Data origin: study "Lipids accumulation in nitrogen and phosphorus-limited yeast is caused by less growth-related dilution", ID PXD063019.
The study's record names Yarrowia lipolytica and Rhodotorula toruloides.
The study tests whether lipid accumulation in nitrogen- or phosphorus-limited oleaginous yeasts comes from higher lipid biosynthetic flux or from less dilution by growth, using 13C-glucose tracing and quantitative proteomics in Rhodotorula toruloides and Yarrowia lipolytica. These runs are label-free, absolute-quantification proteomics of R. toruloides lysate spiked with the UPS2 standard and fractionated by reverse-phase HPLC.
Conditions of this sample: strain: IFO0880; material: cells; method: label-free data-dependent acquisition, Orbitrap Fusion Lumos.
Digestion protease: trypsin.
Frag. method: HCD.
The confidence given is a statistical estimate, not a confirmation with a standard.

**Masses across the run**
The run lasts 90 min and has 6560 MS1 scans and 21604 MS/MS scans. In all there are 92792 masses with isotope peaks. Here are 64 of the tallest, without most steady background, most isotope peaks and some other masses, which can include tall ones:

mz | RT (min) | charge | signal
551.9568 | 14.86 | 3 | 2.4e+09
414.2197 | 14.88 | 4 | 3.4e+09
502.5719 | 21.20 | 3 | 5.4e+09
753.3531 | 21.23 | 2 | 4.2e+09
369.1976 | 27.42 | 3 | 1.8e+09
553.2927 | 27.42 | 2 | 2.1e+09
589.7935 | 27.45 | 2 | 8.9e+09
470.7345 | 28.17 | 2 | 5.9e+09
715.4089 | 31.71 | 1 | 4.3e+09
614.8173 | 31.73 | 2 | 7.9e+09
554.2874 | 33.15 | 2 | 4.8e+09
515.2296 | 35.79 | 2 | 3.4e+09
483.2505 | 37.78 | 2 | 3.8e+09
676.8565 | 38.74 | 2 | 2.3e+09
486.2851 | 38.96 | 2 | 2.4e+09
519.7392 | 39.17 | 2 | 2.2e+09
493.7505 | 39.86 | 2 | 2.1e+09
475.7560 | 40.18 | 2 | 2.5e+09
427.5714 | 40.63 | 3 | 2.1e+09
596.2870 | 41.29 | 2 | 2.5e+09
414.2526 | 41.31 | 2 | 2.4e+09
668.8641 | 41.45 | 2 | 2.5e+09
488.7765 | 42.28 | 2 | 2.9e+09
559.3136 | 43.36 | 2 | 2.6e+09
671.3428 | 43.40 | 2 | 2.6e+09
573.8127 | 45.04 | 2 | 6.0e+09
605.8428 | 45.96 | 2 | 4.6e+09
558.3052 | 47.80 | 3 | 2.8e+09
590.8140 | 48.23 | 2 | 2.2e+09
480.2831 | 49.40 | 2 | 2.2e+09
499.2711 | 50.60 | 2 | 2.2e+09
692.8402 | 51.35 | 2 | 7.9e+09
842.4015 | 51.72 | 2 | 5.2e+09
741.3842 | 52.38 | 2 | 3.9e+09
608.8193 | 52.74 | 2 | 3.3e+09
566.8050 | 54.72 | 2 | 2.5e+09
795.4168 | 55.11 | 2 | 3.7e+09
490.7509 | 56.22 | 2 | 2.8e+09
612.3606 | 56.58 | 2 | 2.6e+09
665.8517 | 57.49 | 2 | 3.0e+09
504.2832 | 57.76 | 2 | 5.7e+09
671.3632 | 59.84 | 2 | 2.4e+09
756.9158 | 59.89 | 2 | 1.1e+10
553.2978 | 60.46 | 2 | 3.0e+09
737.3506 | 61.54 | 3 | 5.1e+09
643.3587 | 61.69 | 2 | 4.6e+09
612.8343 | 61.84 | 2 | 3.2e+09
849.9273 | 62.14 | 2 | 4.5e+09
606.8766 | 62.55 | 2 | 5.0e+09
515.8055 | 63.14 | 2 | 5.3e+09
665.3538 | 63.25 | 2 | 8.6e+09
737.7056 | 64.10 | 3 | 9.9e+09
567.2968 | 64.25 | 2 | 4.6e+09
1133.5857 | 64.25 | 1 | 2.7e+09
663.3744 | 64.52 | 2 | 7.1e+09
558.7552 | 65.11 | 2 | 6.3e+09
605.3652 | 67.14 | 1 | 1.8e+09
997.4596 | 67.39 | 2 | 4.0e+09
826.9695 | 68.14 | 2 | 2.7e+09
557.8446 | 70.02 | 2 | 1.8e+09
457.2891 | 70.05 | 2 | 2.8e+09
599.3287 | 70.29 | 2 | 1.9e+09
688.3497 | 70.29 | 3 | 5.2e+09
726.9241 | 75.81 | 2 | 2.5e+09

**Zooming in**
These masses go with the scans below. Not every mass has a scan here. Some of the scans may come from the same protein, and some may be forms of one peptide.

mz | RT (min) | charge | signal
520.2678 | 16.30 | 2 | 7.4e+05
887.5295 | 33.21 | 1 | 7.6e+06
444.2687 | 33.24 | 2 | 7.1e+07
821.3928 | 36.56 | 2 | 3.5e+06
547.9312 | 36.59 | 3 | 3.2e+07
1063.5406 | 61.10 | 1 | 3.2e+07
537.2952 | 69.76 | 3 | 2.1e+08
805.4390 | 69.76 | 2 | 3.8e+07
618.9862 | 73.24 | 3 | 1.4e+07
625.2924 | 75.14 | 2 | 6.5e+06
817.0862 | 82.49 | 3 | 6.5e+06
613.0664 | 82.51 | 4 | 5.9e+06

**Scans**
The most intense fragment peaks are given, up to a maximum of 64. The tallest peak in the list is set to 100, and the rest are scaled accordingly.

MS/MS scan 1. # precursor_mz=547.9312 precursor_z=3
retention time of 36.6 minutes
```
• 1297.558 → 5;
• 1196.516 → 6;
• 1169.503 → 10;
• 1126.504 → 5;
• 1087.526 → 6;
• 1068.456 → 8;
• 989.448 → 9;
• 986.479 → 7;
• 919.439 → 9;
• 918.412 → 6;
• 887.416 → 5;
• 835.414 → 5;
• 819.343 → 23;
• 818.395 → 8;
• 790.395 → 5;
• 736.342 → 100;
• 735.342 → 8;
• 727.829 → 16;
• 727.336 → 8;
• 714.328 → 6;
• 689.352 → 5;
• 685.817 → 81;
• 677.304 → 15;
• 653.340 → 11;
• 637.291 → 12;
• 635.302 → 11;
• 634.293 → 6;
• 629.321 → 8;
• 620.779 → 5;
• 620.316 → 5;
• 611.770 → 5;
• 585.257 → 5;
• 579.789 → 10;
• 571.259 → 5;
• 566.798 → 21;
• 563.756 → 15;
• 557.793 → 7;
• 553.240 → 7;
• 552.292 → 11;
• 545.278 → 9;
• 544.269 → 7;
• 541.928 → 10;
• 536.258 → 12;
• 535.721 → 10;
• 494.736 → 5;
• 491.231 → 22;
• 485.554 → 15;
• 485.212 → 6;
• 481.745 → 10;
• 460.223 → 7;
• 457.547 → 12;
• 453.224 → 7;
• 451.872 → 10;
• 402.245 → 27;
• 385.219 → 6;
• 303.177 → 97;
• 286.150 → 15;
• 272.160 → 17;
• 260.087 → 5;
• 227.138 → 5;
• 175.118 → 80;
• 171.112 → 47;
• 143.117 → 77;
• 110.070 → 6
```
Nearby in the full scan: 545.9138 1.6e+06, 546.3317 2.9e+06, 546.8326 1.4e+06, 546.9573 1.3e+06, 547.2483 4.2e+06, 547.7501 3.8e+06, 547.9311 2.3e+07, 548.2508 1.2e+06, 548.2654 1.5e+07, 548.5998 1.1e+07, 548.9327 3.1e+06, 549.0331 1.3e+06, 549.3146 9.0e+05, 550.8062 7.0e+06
Possible peptides:
* AVTPFHAVHEC[Trioxidation]VQR | 0.90
Protein: aspartyl aminopeptidase (FGENESH: predicted gene_9.382, A0A0K3CL40)
Annotated peaks:
```
• 1297.558 → 5 <unassigned>;
• 1196.516 → 6 <unassigned>;
• 1169.503 → 10 <unassigned>;
• 1126.504 → 5 <y9>;
• 1087.526 → 6 <unassigned>;
• 1068.456 → 8 <unassigned>;
• 989.448 → 9 <y8>;
• 986.479 → 7 <unassigned>;
• 919.439 → 9 <unassigned>;
• 918.412 → 6 <y7>;
• 887.416 → 5 <unassigned>;
• 835.414 → 5 <unassigned>;
• 819.343 → 23 <y6>;
• 818.395 → 8 <unassigned>;
• 790.395 → 5 <unassigned>;
• 736.342 → 100 <y12++>;
• 735.342 → 8 <unassigned>;
• 727.829 → 16 <y12-NH3++>;
• 727.336 → 8 <y12-H2O++>;
• 714.328 → 6 <unassigned>;
• 689.352 → 5 <int PFHAVH>;
• 685.817 → 81 <y11++>;
• 677.304 → 15 <y11-NH3++>;
• 653.340 → 11 <b6>;
• 637.291 → 12 <y10++>;
• 635.302 → 11 <unassigned>;
• 634.293 → 6 <unassigned>;
• 629.321 → 8 <unassigned>;
• 620.779 → 5 <b11++>;
• 620.316 → 5 <unassigned>;
• 611.770 → 5 <b11-H2O++>;
• 585.257 → 5 <unassigned>;
• 579.789 → 10 <unassigned>;
• 571.259 → 5 <unassigned>;
• 566.798 → 21 <unassigned>;
• 563.756 → 15 <y9++>;
• 557.793 → 7 <unassigned>;
• 553.240 → 7 <y4>;
• 552.292 → 11 <int PFHAV>;
• 545.278 → 9 <b10++>;
• 544.269 → 7 <unassigned>;
• 541.928 → 10 <parent-H2O+++>;
• 536.258 → 12 <unassigned>;
• 535.721 → 10 <unassigned>;
• 494.736 → 5 <unassigned>;
• 491.231 → 22 <y12+++>;
• 485.554 → 15 <unassigned>;
• 485.212 → 6 <unassigned>;
• 481.745 → 10 <unassigned>;
• 460.223 → 7 <unassigned>;
• 457.547 → 12 <y11+++>;
• 453.224 → 7 <int PFHA>;
• 451.872 → 10 <unassigned>;
• 402.245 → 27 <y3>;
• 385.219 → 6 <y3-NH3>;
• 303.177 → 97 <y2>;
• 286.150 → 15 <y2-NH3>;
• 272.160 → 17 <b3>;
• 260.087 → 5 <unassigned>;
• 227.138 → 5 <unassigned>;
• 175.118 → 80 <y1>;
• 171.112 → 47 <b2>;
• 143.117 → 77 <a2>;
• 110.070 → 6 <Imm-H>
```

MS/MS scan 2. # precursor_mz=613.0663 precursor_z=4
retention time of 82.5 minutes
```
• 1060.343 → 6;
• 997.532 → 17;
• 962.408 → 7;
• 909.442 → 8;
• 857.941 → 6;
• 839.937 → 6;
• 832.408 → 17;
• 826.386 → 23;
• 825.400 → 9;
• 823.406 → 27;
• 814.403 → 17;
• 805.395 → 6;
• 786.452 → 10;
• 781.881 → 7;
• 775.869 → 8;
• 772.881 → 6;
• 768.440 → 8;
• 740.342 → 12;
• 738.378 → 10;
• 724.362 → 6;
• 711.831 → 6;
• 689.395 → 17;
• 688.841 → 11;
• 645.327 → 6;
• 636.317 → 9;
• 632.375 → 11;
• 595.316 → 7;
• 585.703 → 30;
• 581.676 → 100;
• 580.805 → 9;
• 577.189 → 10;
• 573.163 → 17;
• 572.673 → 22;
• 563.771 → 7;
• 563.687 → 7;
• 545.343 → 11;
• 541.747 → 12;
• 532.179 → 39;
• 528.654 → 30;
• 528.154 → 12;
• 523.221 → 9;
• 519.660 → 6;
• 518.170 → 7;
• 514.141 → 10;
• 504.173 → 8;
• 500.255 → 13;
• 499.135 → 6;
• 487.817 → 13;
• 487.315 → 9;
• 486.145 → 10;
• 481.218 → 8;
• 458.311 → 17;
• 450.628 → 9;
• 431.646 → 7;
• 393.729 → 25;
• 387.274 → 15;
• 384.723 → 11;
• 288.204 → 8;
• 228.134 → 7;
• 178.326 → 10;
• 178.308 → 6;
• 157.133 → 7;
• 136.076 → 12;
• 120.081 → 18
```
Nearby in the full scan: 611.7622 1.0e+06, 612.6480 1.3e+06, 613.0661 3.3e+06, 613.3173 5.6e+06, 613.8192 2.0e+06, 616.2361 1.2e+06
Possible peptides:
* ENHAALVDFLEHVSTPGSSAVLR | 0.99
Protein: GTPase activating protein (AAT19DRAFT_10181, A0A2T0A022)
Annotated peaks:
```
• 1060.343 → 6 <unassigned>;
• 997.532 → 17 <unassigned>;
• 962.408 → 7 <unassigned>;
• 909.442 → 8 <b17++>;
• 857.941 → 6 <y16++>;
• 839.937 → 6 <unassigned>;
• 832.408 → 17 <b15++>;
• 826.386 → 23 <unassigned>;
• 825.400 → 9 <unassigned>;
• 823.406 → 27 <b15-H2O++>;
• 814.403 → 17 <unassigned>;
• 805.395 → 6 <unassigned>;
• 786.452 → 10 <y8>;
• 781.881 → 7 <b14++>;
• 775.869 → 8 <unassigned>;
• 772.881 → 6 <b14-H2O++>;
• 768.440 → 8 <y8-H2O>;
• 740.342 → 12 <unassigned>;
• 738.378 → 10 <b13++>;
• 724.362 → 6 <unassigned>;
• 711.831 → 6 <unassigned>;
• 689.395 → 17 <y7>;
• 688.841 → 11 <b12++>;
• 645.327 → 6 <unassigned>;
• 636.317 → 9 <b6>;
• 632.375 → 11 <y6>;
• 595.316 → 7 <unassigned>;
• 585.703 → 30 <unassigned>;
• 581.676 → 100 <unassigned>;
• 580.805 → 9 <y22++++>;
• 577.189 → 10 <unassigned>;
• 573.163 → 17 <unassigned>;
• 572.673 → 22 <unassigned>;
• 563.771 → 7 <unassigned>;
• 563.687 → 7 <unassigned>;
• 545.343 → 11 <y5>;
• 541.747 → 12 <unassigned>;
• 532.179 → 39 <unassigned>;
• 528.654 → 30 <unassigned>;
• 528.154 → 12 <unassigned>;
• 523.221 → 9 <b5>;
• 519.660 → 6 <unassigned>;
• 518.170 → 7 <unassigned>;
• 514.141 → 10 <unassigned>;
• 504.173 → 8 <unassigned>;
• 500.255 → 13 <unassigned>;
• 499.135 → 6 <unassigned>;
• 487.817 → 13 <unassigned>;
• 487.315 → 9 <unassigned>;
• 486.145 → 10 <unassigned>;
• 481.218 → 8 <unassigned>;
• 458.311 → 17 <y4>;
• 450.628 → 9 <unassigned>;
• 431.646 → 7 <unassigned>;
• 393.729 → 25 <y8++>;
• 387.274 → 15 <y3>;
• 384.723 → 11 <y8-H2O++>;
• 288.204 → 8 <y2>;
• 228.134 → 7 <unassigned>;
• 178.326 → 10 <unassigned>;
• 178.308 → 6 <unassigned>;
• 157.133 → 7 <unassigned>;
• 136.076 → 12 <unassigned>;
• 120.081 → 18 <Imm-F>
```

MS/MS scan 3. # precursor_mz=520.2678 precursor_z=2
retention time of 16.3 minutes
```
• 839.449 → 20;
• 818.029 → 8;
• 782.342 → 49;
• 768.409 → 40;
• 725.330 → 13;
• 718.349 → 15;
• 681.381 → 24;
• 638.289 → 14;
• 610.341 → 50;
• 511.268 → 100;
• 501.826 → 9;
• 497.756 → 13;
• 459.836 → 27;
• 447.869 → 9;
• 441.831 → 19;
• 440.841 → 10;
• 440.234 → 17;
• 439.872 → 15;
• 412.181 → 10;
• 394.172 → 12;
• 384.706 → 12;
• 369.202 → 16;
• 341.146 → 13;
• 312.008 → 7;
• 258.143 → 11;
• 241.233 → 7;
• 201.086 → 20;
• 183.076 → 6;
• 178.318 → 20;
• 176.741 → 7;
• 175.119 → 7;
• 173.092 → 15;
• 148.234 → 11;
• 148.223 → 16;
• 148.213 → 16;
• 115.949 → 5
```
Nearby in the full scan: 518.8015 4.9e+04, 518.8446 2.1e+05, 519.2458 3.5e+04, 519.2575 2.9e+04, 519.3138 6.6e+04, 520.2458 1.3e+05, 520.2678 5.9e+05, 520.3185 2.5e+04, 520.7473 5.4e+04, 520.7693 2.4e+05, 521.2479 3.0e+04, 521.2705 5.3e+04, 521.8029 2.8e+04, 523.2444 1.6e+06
Possible peptides:
* EAASAVAAGHR | 0.99
Protein: GTPase activating protein (AAT19DRAFT_10181, A0A2T0A022)
Annotated peaks:
```
• 839.449 → 20 <y9>;
• 818.029 → 8 <unassigned>;
• 782.342 → 49 <unassigned>;
• 768.409 → 40 <y8>;
• 725.330 → 13 <unassigned>;
• 718.349 → 15 <unassigned>;
• 681.381 → 24 <y7>;
• 638.289 → 14 <unassigned>;
• 610.341 → 50 <y6>;
• 511.268 → 100 <y5>;
• 501.826 → 9 <unassigned>;
• 497.756 → 13 <unassigned>;
• 459.836 → 27 <unassigned>;
• 447.869 → 9 <unassigned>;
• 441.831 → 19 <unassigned>;
• 440.841 → 10 <unassigned>;
• 440.234 → 17 <y4>;
• 439.872 → 15 <unassigned>;
• 412.181 → 10 <b5-H2O>;
• 394.172 → 12 <unassigned>;
• 384.706 → 12 <y8++>;
• 369.202 → 16 <y3>;
• 341.146 → 13 <b4-H2O>;
• 312.008 → 7 <unassigned>;
• 258.143 → 11 <int SAV>;
• 241.233 → 7 <unassigned>;
• 201.086 → 20 <b2>;
• 183.076 → 6 <b2-H2O>;
• 178.318 → 20 <unassigned>;
• 176.741 → 7 <unassigned>;
• 175.119 → 7 <y1>;
• 173.092 → 15 <a2>;
• 148.234 → 11 <unassigned>;
• 148.223 → 16 <unassigned>;
• 148.213 → 16 <unassigned>;
• 115.949 → 5 <unassigned>
```

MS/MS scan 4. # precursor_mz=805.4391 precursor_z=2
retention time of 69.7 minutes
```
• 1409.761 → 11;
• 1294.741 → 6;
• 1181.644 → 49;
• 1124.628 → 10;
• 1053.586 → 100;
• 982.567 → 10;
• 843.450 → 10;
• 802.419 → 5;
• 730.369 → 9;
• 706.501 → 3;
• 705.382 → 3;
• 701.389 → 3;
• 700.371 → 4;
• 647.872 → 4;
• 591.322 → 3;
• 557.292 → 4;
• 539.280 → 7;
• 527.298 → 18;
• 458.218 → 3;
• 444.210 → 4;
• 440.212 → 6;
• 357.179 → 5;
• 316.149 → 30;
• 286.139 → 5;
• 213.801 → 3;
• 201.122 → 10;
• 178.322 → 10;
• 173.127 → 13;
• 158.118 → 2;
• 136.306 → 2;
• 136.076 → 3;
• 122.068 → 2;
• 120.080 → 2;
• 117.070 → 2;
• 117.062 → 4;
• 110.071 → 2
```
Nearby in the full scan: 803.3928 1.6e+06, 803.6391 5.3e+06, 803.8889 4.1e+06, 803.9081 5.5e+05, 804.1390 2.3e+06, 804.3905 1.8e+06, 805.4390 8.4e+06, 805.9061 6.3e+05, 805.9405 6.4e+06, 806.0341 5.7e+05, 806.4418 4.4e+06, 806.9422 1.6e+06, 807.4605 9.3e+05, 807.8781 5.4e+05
Possible peptides:
* TVDIGAPILSMHSIR | 0.99
Protein: aspartyl aminopeptidase (FGENESH: predicted gene_9.382, A0A0K3CL40)
Annotated peaks:
```
• 1409.761 → 11 <y13>;
• 1294.741 → 6 <y12>;
• 1181.644 → 49 <y11>;
• 1124.628 → 10 <y10>;
• 1053.586 → 100 <y9>;
• 982.567 → 10 <unassigned>;
• 843.450 → 10 <y7>;
• 802.419 → 5 <unassigned>;
• 730.369 → 9 <y6>;
• 706.501 → 3 <unassigned>;
• 705.382 → 3 <y13++>;
• 701.389 → 3 <unassigned>;
• 700.371 → 4 <unassigned>;
• 647.872 → 4 <y12++>;
• 591.322 → 3 <y11++>;
• 557.292 → 4 <b6>;
• 539.280 → 7 <b6-H2O>;
• 527.298 → 18 <y9++>;
• 458.218 → 3 <unassigned>;
• 444.210 → 4 <unassigned>;
• 440.212 → 6 <unassigned>;
• 357.179 → 5 <int DIGA>;
• 316.149 → 30 <b3>;
• 286.139 → 5 <int DIG>;
• 213.801 → 3 <unassigned>;
• 201.122 → 10 <b2>;
• 178.322 → 10 <unassigned>;
• 173.127 → 13 <a2>;
• 158.118 → 2 <unassigned>;
• 136.306 → 2 <unassigned>;
• 136.076 → 3 <unassigned>;
• 122.068 → 2 <unassigned>;
• 120.080 → 2 <unassigned>;
• 117.070 → 2 <unassigned>;
• 117.062 → 4 <unassigned>;
• 110.071 → 2 <Imm-H>
```

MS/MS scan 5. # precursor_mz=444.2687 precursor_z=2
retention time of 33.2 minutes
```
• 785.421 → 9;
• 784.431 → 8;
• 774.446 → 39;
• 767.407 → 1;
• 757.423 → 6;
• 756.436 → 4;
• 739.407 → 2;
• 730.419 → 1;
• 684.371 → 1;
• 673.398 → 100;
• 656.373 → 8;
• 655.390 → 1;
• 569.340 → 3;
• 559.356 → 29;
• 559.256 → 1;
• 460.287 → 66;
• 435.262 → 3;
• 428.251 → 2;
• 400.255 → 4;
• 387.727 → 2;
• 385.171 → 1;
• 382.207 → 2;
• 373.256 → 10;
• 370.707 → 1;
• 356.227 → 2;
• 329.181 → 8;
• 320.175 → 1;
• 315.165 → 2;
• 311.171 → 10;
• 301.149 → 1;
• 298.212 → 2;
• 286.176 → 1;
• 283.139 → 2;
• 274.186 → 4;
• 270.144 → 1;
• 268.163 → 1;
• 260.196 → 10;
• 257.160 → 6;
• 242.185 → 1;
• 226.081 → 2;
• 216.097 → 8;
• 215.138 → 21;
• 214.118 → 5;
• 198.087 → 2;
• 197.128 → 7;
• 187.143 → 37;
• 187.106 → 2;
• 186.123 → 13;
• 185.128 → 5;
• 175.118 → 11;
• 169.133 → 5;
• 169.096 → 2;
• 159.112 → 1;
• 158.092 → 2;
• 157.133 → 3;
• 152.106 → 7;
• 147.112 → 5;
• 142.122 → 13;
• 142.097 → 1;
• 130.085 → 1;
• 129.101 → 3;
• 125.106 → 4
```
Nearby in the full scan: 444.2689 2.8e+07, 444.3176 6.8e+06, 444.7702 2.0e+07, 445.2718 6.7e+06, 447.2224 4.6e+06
Possible peptides:
* LTNVSVVR | 0.99
Protein: RHTO0S10e05688g1_1 (RHTO0S_10e05688g, A0A061B6Z9)
Annotated peaks:
```
• 785.421 → 9 <unassigned>;
• 784.431 → 8 <unassigned>;
• 774.446 → 39 <y7>;
• 767.407 → 1 <unassigned>;
• 757.423 → 6 <y7-NH3>;
• 756.436 → 4 <y7-H2O>;
• 739.407 → 2 <unassigned>;
• 730.419 → 1 <unassigned>;
• 684.371 → 1 <unassigned>;
• 673.398 → 100 <y6>;
• 656.373 → 8 <y6-NH3>;
• 655.390 → 1 <y6-H2O>;
• 569.340 → 3 <unassigned>;
• 559.356 → 29 <y5>;
• 559.256 → 1 <unassigned>;
• 460.287 → 66 <y4>;
• 435.262 → 3 <parent-H2O++>;
• 428.251 → 2 <b4>;
• 400.255 → 4 <a4>;
• 387.727 → 2 <y7++>;
• 385.171 → 1 <unassigned>;
• 382.207 → 2 <unassigned>;
• 373.256 → 10 <y3>;
• 370.707 → 1 <unassigned>;
• 356.227 → 2 <y3-NH3>;
• 329.181 → 8 <b3>;
• 320.175 → 1 <unassigned>;
• 315.165 → 2 <int TNV>;
• 311.171 → 10 <b3-H2O>;
• 301.149 → 1 <int NVS>;
• 298.212 → 2 <unassigned>;
• 286.176 → 1 <int VSV>;
• 283.139 → 2 <int NVS-H2O>;
• 274.186 → 4 <y2>;
• 270.144 → 1 <unassigned>;
• 268.163 → 1 <int VSV-H2O>;
• 260.196 → 10 <unassigned>;
• 257.160 → 6 <y2-NH3>;
• 242.185 → 1 <unassigned>;
• 226.081 → 2 <unassigned>;
• 216.097 → 8 <int TN>;
• 215.138 → 21 <b2>;
• 214.118 → 5 <int NV>;
• 198.087 → 2 <int TN-H2O>;
• 197.128 → 7 <b2-H2O>;
• 187.143 → 37 <a2>;
• 187.106 → 2 <int VS>;
• 186.123 → 13 <int NV-CO>;
• 185.128 → 5 <unassigned>;
• 175.118 → 11 <y1>;
• 169.133 → 5 <unassigned>;
• 169.096 → 2 <int VS-H2O>;
• 159.112 → 1 <int VS-CO>;
• 158.092 → 2 <y1-NH3>;
• 157.133 → 3 <unassigned>;
• 152.106 → 7 <unassigned>;
• 147.112 → 5 <unassigned>;
• 142.122 → 13 <unassigned>;
• 142.097 → 1 <unassigned>;
• 130.085 → 1 <unassigned>;
• 129.101 → 3 <unassigned>;
• 125.106 → 4 <unassigned>
```

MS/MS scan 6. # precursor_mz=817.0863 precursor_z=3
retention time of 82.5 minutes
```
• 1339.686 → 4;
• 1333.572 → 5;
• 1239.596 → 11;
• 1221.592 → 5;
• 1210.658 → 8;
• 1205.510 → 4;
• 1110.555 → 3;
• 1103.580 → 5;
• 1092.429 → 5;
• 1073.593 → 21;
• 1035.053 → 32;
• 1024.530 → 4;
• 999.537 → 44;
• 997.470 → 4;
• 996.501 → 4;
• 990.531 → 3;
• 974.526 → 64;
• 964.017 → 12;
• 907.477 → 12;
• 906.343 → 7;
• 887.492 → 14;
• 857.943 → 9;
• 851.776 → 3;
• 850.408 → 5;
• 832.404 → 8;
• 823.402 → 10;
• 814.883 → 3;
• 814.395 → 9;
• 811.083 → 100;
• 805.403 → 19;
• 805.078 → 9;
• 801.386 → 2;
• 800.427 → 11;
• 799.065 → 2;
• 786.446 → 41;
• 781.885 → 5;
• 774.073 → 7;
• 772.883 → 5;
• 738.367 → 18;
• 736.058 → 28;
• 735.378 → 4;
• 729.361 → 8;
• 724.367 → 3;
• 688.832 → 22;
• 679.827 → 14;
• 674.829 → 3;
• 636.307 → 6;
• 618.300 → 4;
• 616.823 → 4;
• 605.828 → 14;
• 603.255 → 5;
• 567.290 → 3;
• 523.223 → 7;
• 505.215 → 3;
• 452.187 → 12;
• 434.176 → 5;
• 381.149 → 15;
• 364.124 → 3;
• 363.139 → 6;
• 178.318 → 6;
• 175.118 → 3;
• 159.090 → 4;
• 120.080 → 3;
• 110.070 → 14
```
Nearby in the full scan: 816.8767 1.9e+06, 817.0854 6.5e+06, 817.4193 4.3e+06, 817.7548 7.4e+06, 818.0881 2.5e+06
The same neutral mass as scan 2, at another charge and at about the same time. Recurring here: that scan's b5, b6, b12++, b13++, b14++, b15++, y8 and y16++.
Possible peptides:
* ENHAALVDFLEHVSTPGSSAVLR | 0.99
Protein: GTPase activating protein (AAT19DRAFT_10181, A0A2T0A022)
Annotated peaks:
```
• 1339.686 → 4 <y13>;
• 1333.572 → 5 <unassigned>;
• 1239.596 → 11 <b11>;
• 1221.592 → 5 <b11-H2O>;
• 1210.658 → 8 <y12>;
• 1205.510 → 4 <unassigned>;
• 1110.555 → 3 <b10>;
• 1103.580 → 5 <y21++>;
• 1092.429 → 5 <unassigned>;
• 1073.593 → 21 <y11>;
• 1035.053 → 32 <y20++>;
• 1024.530 → 4 <unassigned>;
• 999.537 → 44 <y19++>;
• 997.470 → 4 <b9>;
• 996.501 → 4 <unassigned>;
• 990.531 → 3 <y19-H2O++>;
• 974.526 → 64 <y10>;
• 964.017 → 12 <y18++>;
• 907.477 → 12 <y17++>;
• 906.343 → 7 <unassigned>;
• 887.492 → 14 <y9>;
• 857.943 → 9 <y16++>;
• 851.776 → 3 <unassigned>;
• 850.408 → 5 <b8>;
• 832.404 → 8 <b15++>;
• 823.402 → 10 <b15-H2O++>;
• 814.883 → 3 <unassigned>;
• 814.395 → 9 <unassigned>;
• 811.083 → 100 <parent-H2O+++>;
• 805.403 → 19 <unassigned>;
• 805.078 → 9 <unassigned>;
• 801.386 → 2 <unassigned>;
• 800.427 → 11 <y15++>;
• 799.065 → 2 <unassigned>;
• 786.446 → 41 <y8>;
• 781.885 → 5 <b14++>;
• 774.073 → 7 <y22+++>;
• 772.883 → 5 <b14-H2O++>;
• 738.367 → 18 <b13++>;
• 736.058 → 28 <y21+++>;
• 735.378 → 4 <b7>;
• 729.361 → 8 <b13-H2O++>;
• 724.367 → 3 <unassigned>;
• 688.832 → 22 <b12++>;
• 679.827 → 14 <b12-H2O++>;
• 674.829 → 3 <unassigned>;
• 636.307 → 6 <b6>;
• 618.300 → 4 <b6-H2O>;
• 616.823 → 4 <unassigned>;
• 605.828 → 14 <y12++>;
• 603.255 → 5 <unassigned>;
• 567.290 → 3 <unassigned>;
• 523.223 → 7 <b5>;
• 505.215 → 3 <b5-H2O>;
• 452.187 → 12 <b4>;
• 434.176 → 5 <b4-H2O>;
• 381.149 → 15 <b3>;
• 364.124 → 3 <b3-NH3>;
• 363.139 → 6 <b3-H2O>;
• 178.318 → 6 <unassigned>;
• 175.118 → 3 <y1>;
• 159.090 → 4 <unassigned>;
• 120.080 → 3 <Imm-F>;
• 110.070 → 14 <Imm-H>
```

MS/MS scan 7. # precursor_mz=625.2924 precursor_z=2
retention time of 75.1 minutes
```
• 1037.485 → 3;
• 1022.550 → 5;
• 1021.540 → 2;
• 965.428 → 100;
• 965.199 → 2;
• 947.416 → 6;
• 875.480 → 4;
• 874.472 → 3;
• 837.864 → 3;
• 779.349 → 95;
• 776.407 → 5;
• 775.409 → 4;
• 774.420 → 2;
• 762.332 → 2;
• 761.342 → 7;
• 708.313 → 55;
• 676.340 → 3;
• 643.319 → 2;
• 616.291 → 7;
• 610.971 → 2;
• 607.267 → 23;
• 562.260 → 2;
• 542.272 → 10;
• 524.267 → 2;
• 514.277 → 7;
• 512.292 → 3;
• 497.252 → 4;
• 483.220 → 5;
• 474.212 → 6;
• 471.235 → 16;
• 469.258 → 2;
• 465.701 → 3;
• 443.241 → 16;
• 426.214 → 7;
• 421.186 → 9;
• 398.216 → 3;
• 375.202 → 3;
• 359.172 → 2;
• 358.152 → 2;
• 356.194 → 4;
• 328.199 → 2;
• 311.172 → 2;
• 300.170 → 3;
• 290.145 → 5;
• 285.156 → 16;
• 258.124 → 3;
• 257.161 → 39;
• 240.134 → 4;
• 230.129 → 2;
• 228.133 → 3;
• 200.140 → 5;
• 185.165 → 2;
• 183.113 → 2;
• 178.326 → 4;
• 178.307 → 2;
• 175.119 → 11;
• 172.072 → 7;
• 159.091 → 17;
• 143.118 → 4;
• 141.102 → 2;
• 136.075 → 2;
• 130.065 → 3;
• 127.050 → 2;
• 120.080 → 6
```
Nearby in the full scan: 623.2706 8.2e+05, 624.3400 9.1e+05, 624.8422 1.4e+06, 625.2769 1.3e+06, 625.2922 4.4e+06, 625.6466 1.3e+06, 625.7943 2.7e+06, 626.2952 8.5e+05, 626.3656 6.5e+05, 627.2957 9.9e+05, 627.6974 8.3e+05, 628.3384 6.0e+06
Possible peptides:
* GGGLWATWMDR | 0.99
Protein: aspartyl aminopeptidase (FGENESH: predicted gene_9.382, A0A0K3CL40)
Annotated peaks:
```
• 1037.485 → 3 <unassigned>;
• 1022.550 → 5 <unassigned>;
• 1021.540 → 2 <unassigned>;
• 965.428 → 100 <y7>;
• 965.199 → 2 <unassigned>;
• 947.416 → 6 <y7-H2O>;
• 875.480 → 4 <unassigned>;
• 874.472 → 3 <unassigned>;
• 837.864 → 3 <unassigned>;
• 779.349 → 95 <y6>;
• 776.407 → 5 <unassigned>;
• 775.409 → 4 <unassigned>;
• 774.420 → 2 <unassigned>;
• 762.332 → 2 <unassigned>;
• 761.342 → 7 <y6-H2O>;
• 708.313 → 55 <y5>;
• 676.340 → 3 <unassigned>;
• 643.319 → 2 <b7>;
• 616.291 → 7 <parent-H2O++>;
• 610.971 → 2 <unassigned>;
• 607.267 → 23 <y4>;
• 562.260 → 2 <unassigned>;
• 542.272 → 10 <b6>;
• 524.267 → 2 <unassigned>;
• 514.277 → 7 <a6>;
• 512.292 → 3 <unassigned>;
• 497.252 → 4 <unassigned>;
• 483.220 → 5 <y7++>;
• 474.212 → 6 <y7-H2O++>;
• 471.235 → 16 <b5>;
• 469.258 → 2 <unassigned>;
• 465.701 → 3 <unassigned>;
• 443.241 → 16 <a5>;
• 426.214 → 7 <unassigned>;
• 421.186 → 9 <y3>;
• 398.216 → 3 <unassigned>;
• 375.202 → 3 <unassigned>;
• 359.172 → 2 <int WAT>;
• 358.152 → 2 <unassigned>;
• 356.194 → 4 <unassigned>;
• 328.199 → 2 <unassigned>;
• 311.172 → 2 <unassigned>;
• 300.170 → 3 <int LW>;
• 290.145 → 5 <y2>;
• 285.156 → 16 <b4>;
• 258.124 → 3 <int WA>;
• 257.161 → 39 <a4>;
• 240.134 → 4 <unassigned>;
• 230.129 → 2 <int WA-CO>;
• 228.133 → 3 <int GGL>;
• 200.140 → 5 <unassigned>;
• 185.165 → 2 <unassigned>;
• 183.113 → 2 <unassigned>;
• 178.326 → 4 <unassigned>;
• 178.307 → 2 <unassigned>;
• 175.119 → 11 <y1>;
• 172.072 → 7 <b3>;
• 159.091 → 17 <Imm-W>;
• 143.118 → 4 <unassigned>;
• 141.102 → 2 <unassigned>;
• 136.075 → 2 <unassigned>;
• 130.065 → 3 <unassigned>;
• 127.050 → 2 <unassigned>;
• 120.080 → 6 <unassigned>
```

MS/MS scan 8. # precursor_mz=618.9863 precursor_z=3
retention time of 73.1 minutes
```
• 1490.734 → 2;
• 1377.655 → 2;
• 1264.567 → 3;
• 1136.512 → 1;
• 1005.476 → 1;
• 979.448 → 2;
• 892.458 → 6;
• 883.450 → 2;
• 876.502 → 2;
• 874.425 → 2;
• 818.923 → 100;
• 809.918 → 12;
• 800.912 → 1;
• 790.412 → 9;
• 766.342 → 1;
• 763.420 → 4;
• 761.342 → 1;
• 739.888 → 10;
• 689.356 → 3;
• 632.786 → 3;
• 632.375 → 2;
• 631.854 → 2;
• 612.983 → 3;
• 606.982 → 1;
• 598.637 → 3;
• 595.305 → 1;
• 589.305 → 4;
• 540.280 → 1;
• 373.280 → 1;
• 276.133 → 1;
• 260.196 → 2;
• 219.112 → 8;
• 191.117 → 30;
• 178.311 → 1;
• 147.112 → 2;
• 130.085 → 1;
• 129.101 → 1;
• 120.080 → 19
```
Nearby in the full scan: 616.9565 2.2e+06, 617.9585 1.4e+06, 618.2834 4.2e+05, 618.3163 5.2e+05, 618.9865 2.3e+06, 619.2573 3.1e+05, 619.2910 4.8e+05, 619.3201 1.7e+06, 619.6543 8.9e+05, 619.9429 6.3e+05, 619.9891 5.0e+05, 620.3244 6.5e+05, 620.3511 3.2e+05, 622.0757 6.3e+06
Possible peptides:
* AFGTTDRTEIMMQILK | 0.99
Protein: RHTO0S10e05688g1_1 (RHTO0S_10e05688g, A0A061B6Z9)
Annotated peaks:
```
• 1490.734 → 2 <unassigned>;
• 1377.655 → 2 <unassigned>;
• 1264.567 → 3 <unassigned>;
• 1136.512 → 1 <unassigned>;
• 1005.476 → 1 <unassigned>;
• 979.448 → 2 <b9>;
• 892.458 → 6 <y15++>;
• 883.450 → 2 <y15-H2O++>;
• 876.502 → 2 <y7>;
• 874.425 → 2 <unassigned>;
• 818.923 → 100 <y14++>;
• 809.918 → 12 <y14-H2O++>;
• 800.912 → 1 <unassigned>;
• 790.412 → 9 <y13++>;
• 766.342 → 1 <unassigned>;
• 763.420 → 4 <y6>;
• 761.342 → 1 <unassigned>;
• 739.888 → 10 <y12++>;
• 689.356 → 3 <unassigned>;
• 632.786 → 3 <unassigned>;
• 632.375 → 2 <y5>;
• 631.854 → 2 <y10++>;
• 612.983 → 3 <parent-H2O+++>;
• 606.982 → 1 <unassigned>;
• 598.637 → 3 <unassigned>;
• 595.305 → 1 <y15+++>;
• 589.305 → 4 <unassigned>;
• 540.280 → 1 <unassigned>;
• 373.280 → 1 <y3>;
• 276.133 → 1 <b3>;
• 260.196 → 2 <y2>;
• 219.112 → 8 <b2>;
• 191.117 → 30 <a2>;
• 178.311 → 1 <unassigned>;
• 147.112 → 2 <y1>;
• 130.085 → 1 <y1-NH3>;
• 129.101 → 1 <y1-H2O>;
• 120.080 → 19 <Imm-F>
```

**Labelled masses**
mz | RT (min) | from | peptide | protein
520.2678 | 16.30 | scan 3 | EAASAVAAGHR | GTPase activating protein (A0A2T0A022)
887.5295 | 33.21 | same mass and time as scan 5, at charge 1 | LTNVSVVR | RHTO0S10e05688g1_1 (A0A061B6Z9)
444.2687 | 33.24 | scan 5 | LTNVSVVR | RHTO0S10e05688g1_1 (A0A061B6Z9)
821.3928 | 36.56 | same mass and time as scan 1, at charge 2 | AVTPFHAVHEC[Trioxidation]VQR | aspartyl aminopeptidase (A0A0K3CL40)
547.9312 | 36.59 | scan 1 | AVTPFHAVHEC[Trioxidation]VQR | aspartyl aminopeptidase (A0A0K3CL40)
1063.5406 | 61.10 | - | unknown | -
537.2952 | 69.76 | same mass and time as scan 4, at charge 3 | TVDIGAPILSMHSIR | aspartyl aminopeptidase (A0A0K3CL40)
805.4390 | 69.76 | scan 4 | TVDIGAPILSMHSIR | aspartyl aminopeptidase (A0A0K3CL40)
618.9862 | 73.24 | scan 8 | AFGTTDRTEIMMQILK | RHTO0S10e05688g1_1 (A0A061B6Z9)
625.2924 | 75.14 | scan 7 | GGGLWATWMDR | aspartyl aminopeptidase (A0A0K3CL40)
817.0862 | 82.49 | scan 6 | ENHAALVDFLEHVSTPGSSAVLR | GTPase activating protein (A0A2T0A022)
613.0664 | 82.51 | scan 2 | ENHAALVDFLEHVSTPGSSAVLR | GTPase activating protein (A0A2T0A022)

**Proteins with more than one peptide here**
- Scans 1, 4 and 7: 3 peptides of aspartyl aminopeptidase (FGENESH: predicted gene_9.382, A0A0K3CL40). These scans cover residues 23-36, 123-133 and 449-463 of its 496 residues.
- Scans 2, 3 and 6: 2 peptides of GTPase activating protein (AAT19DRAFT_10181, A0A2T0A022). These scans cover residues 271-281 and 1138-1160 of its 1694 residues.
- Scans 5 and 8: 2 peptides of RHTO0S10e05688g1_1 (RHTO0S_10e05688g, A0A061B6Z9). These scans cover residues 13-20 and 75-90 of its 252 residues.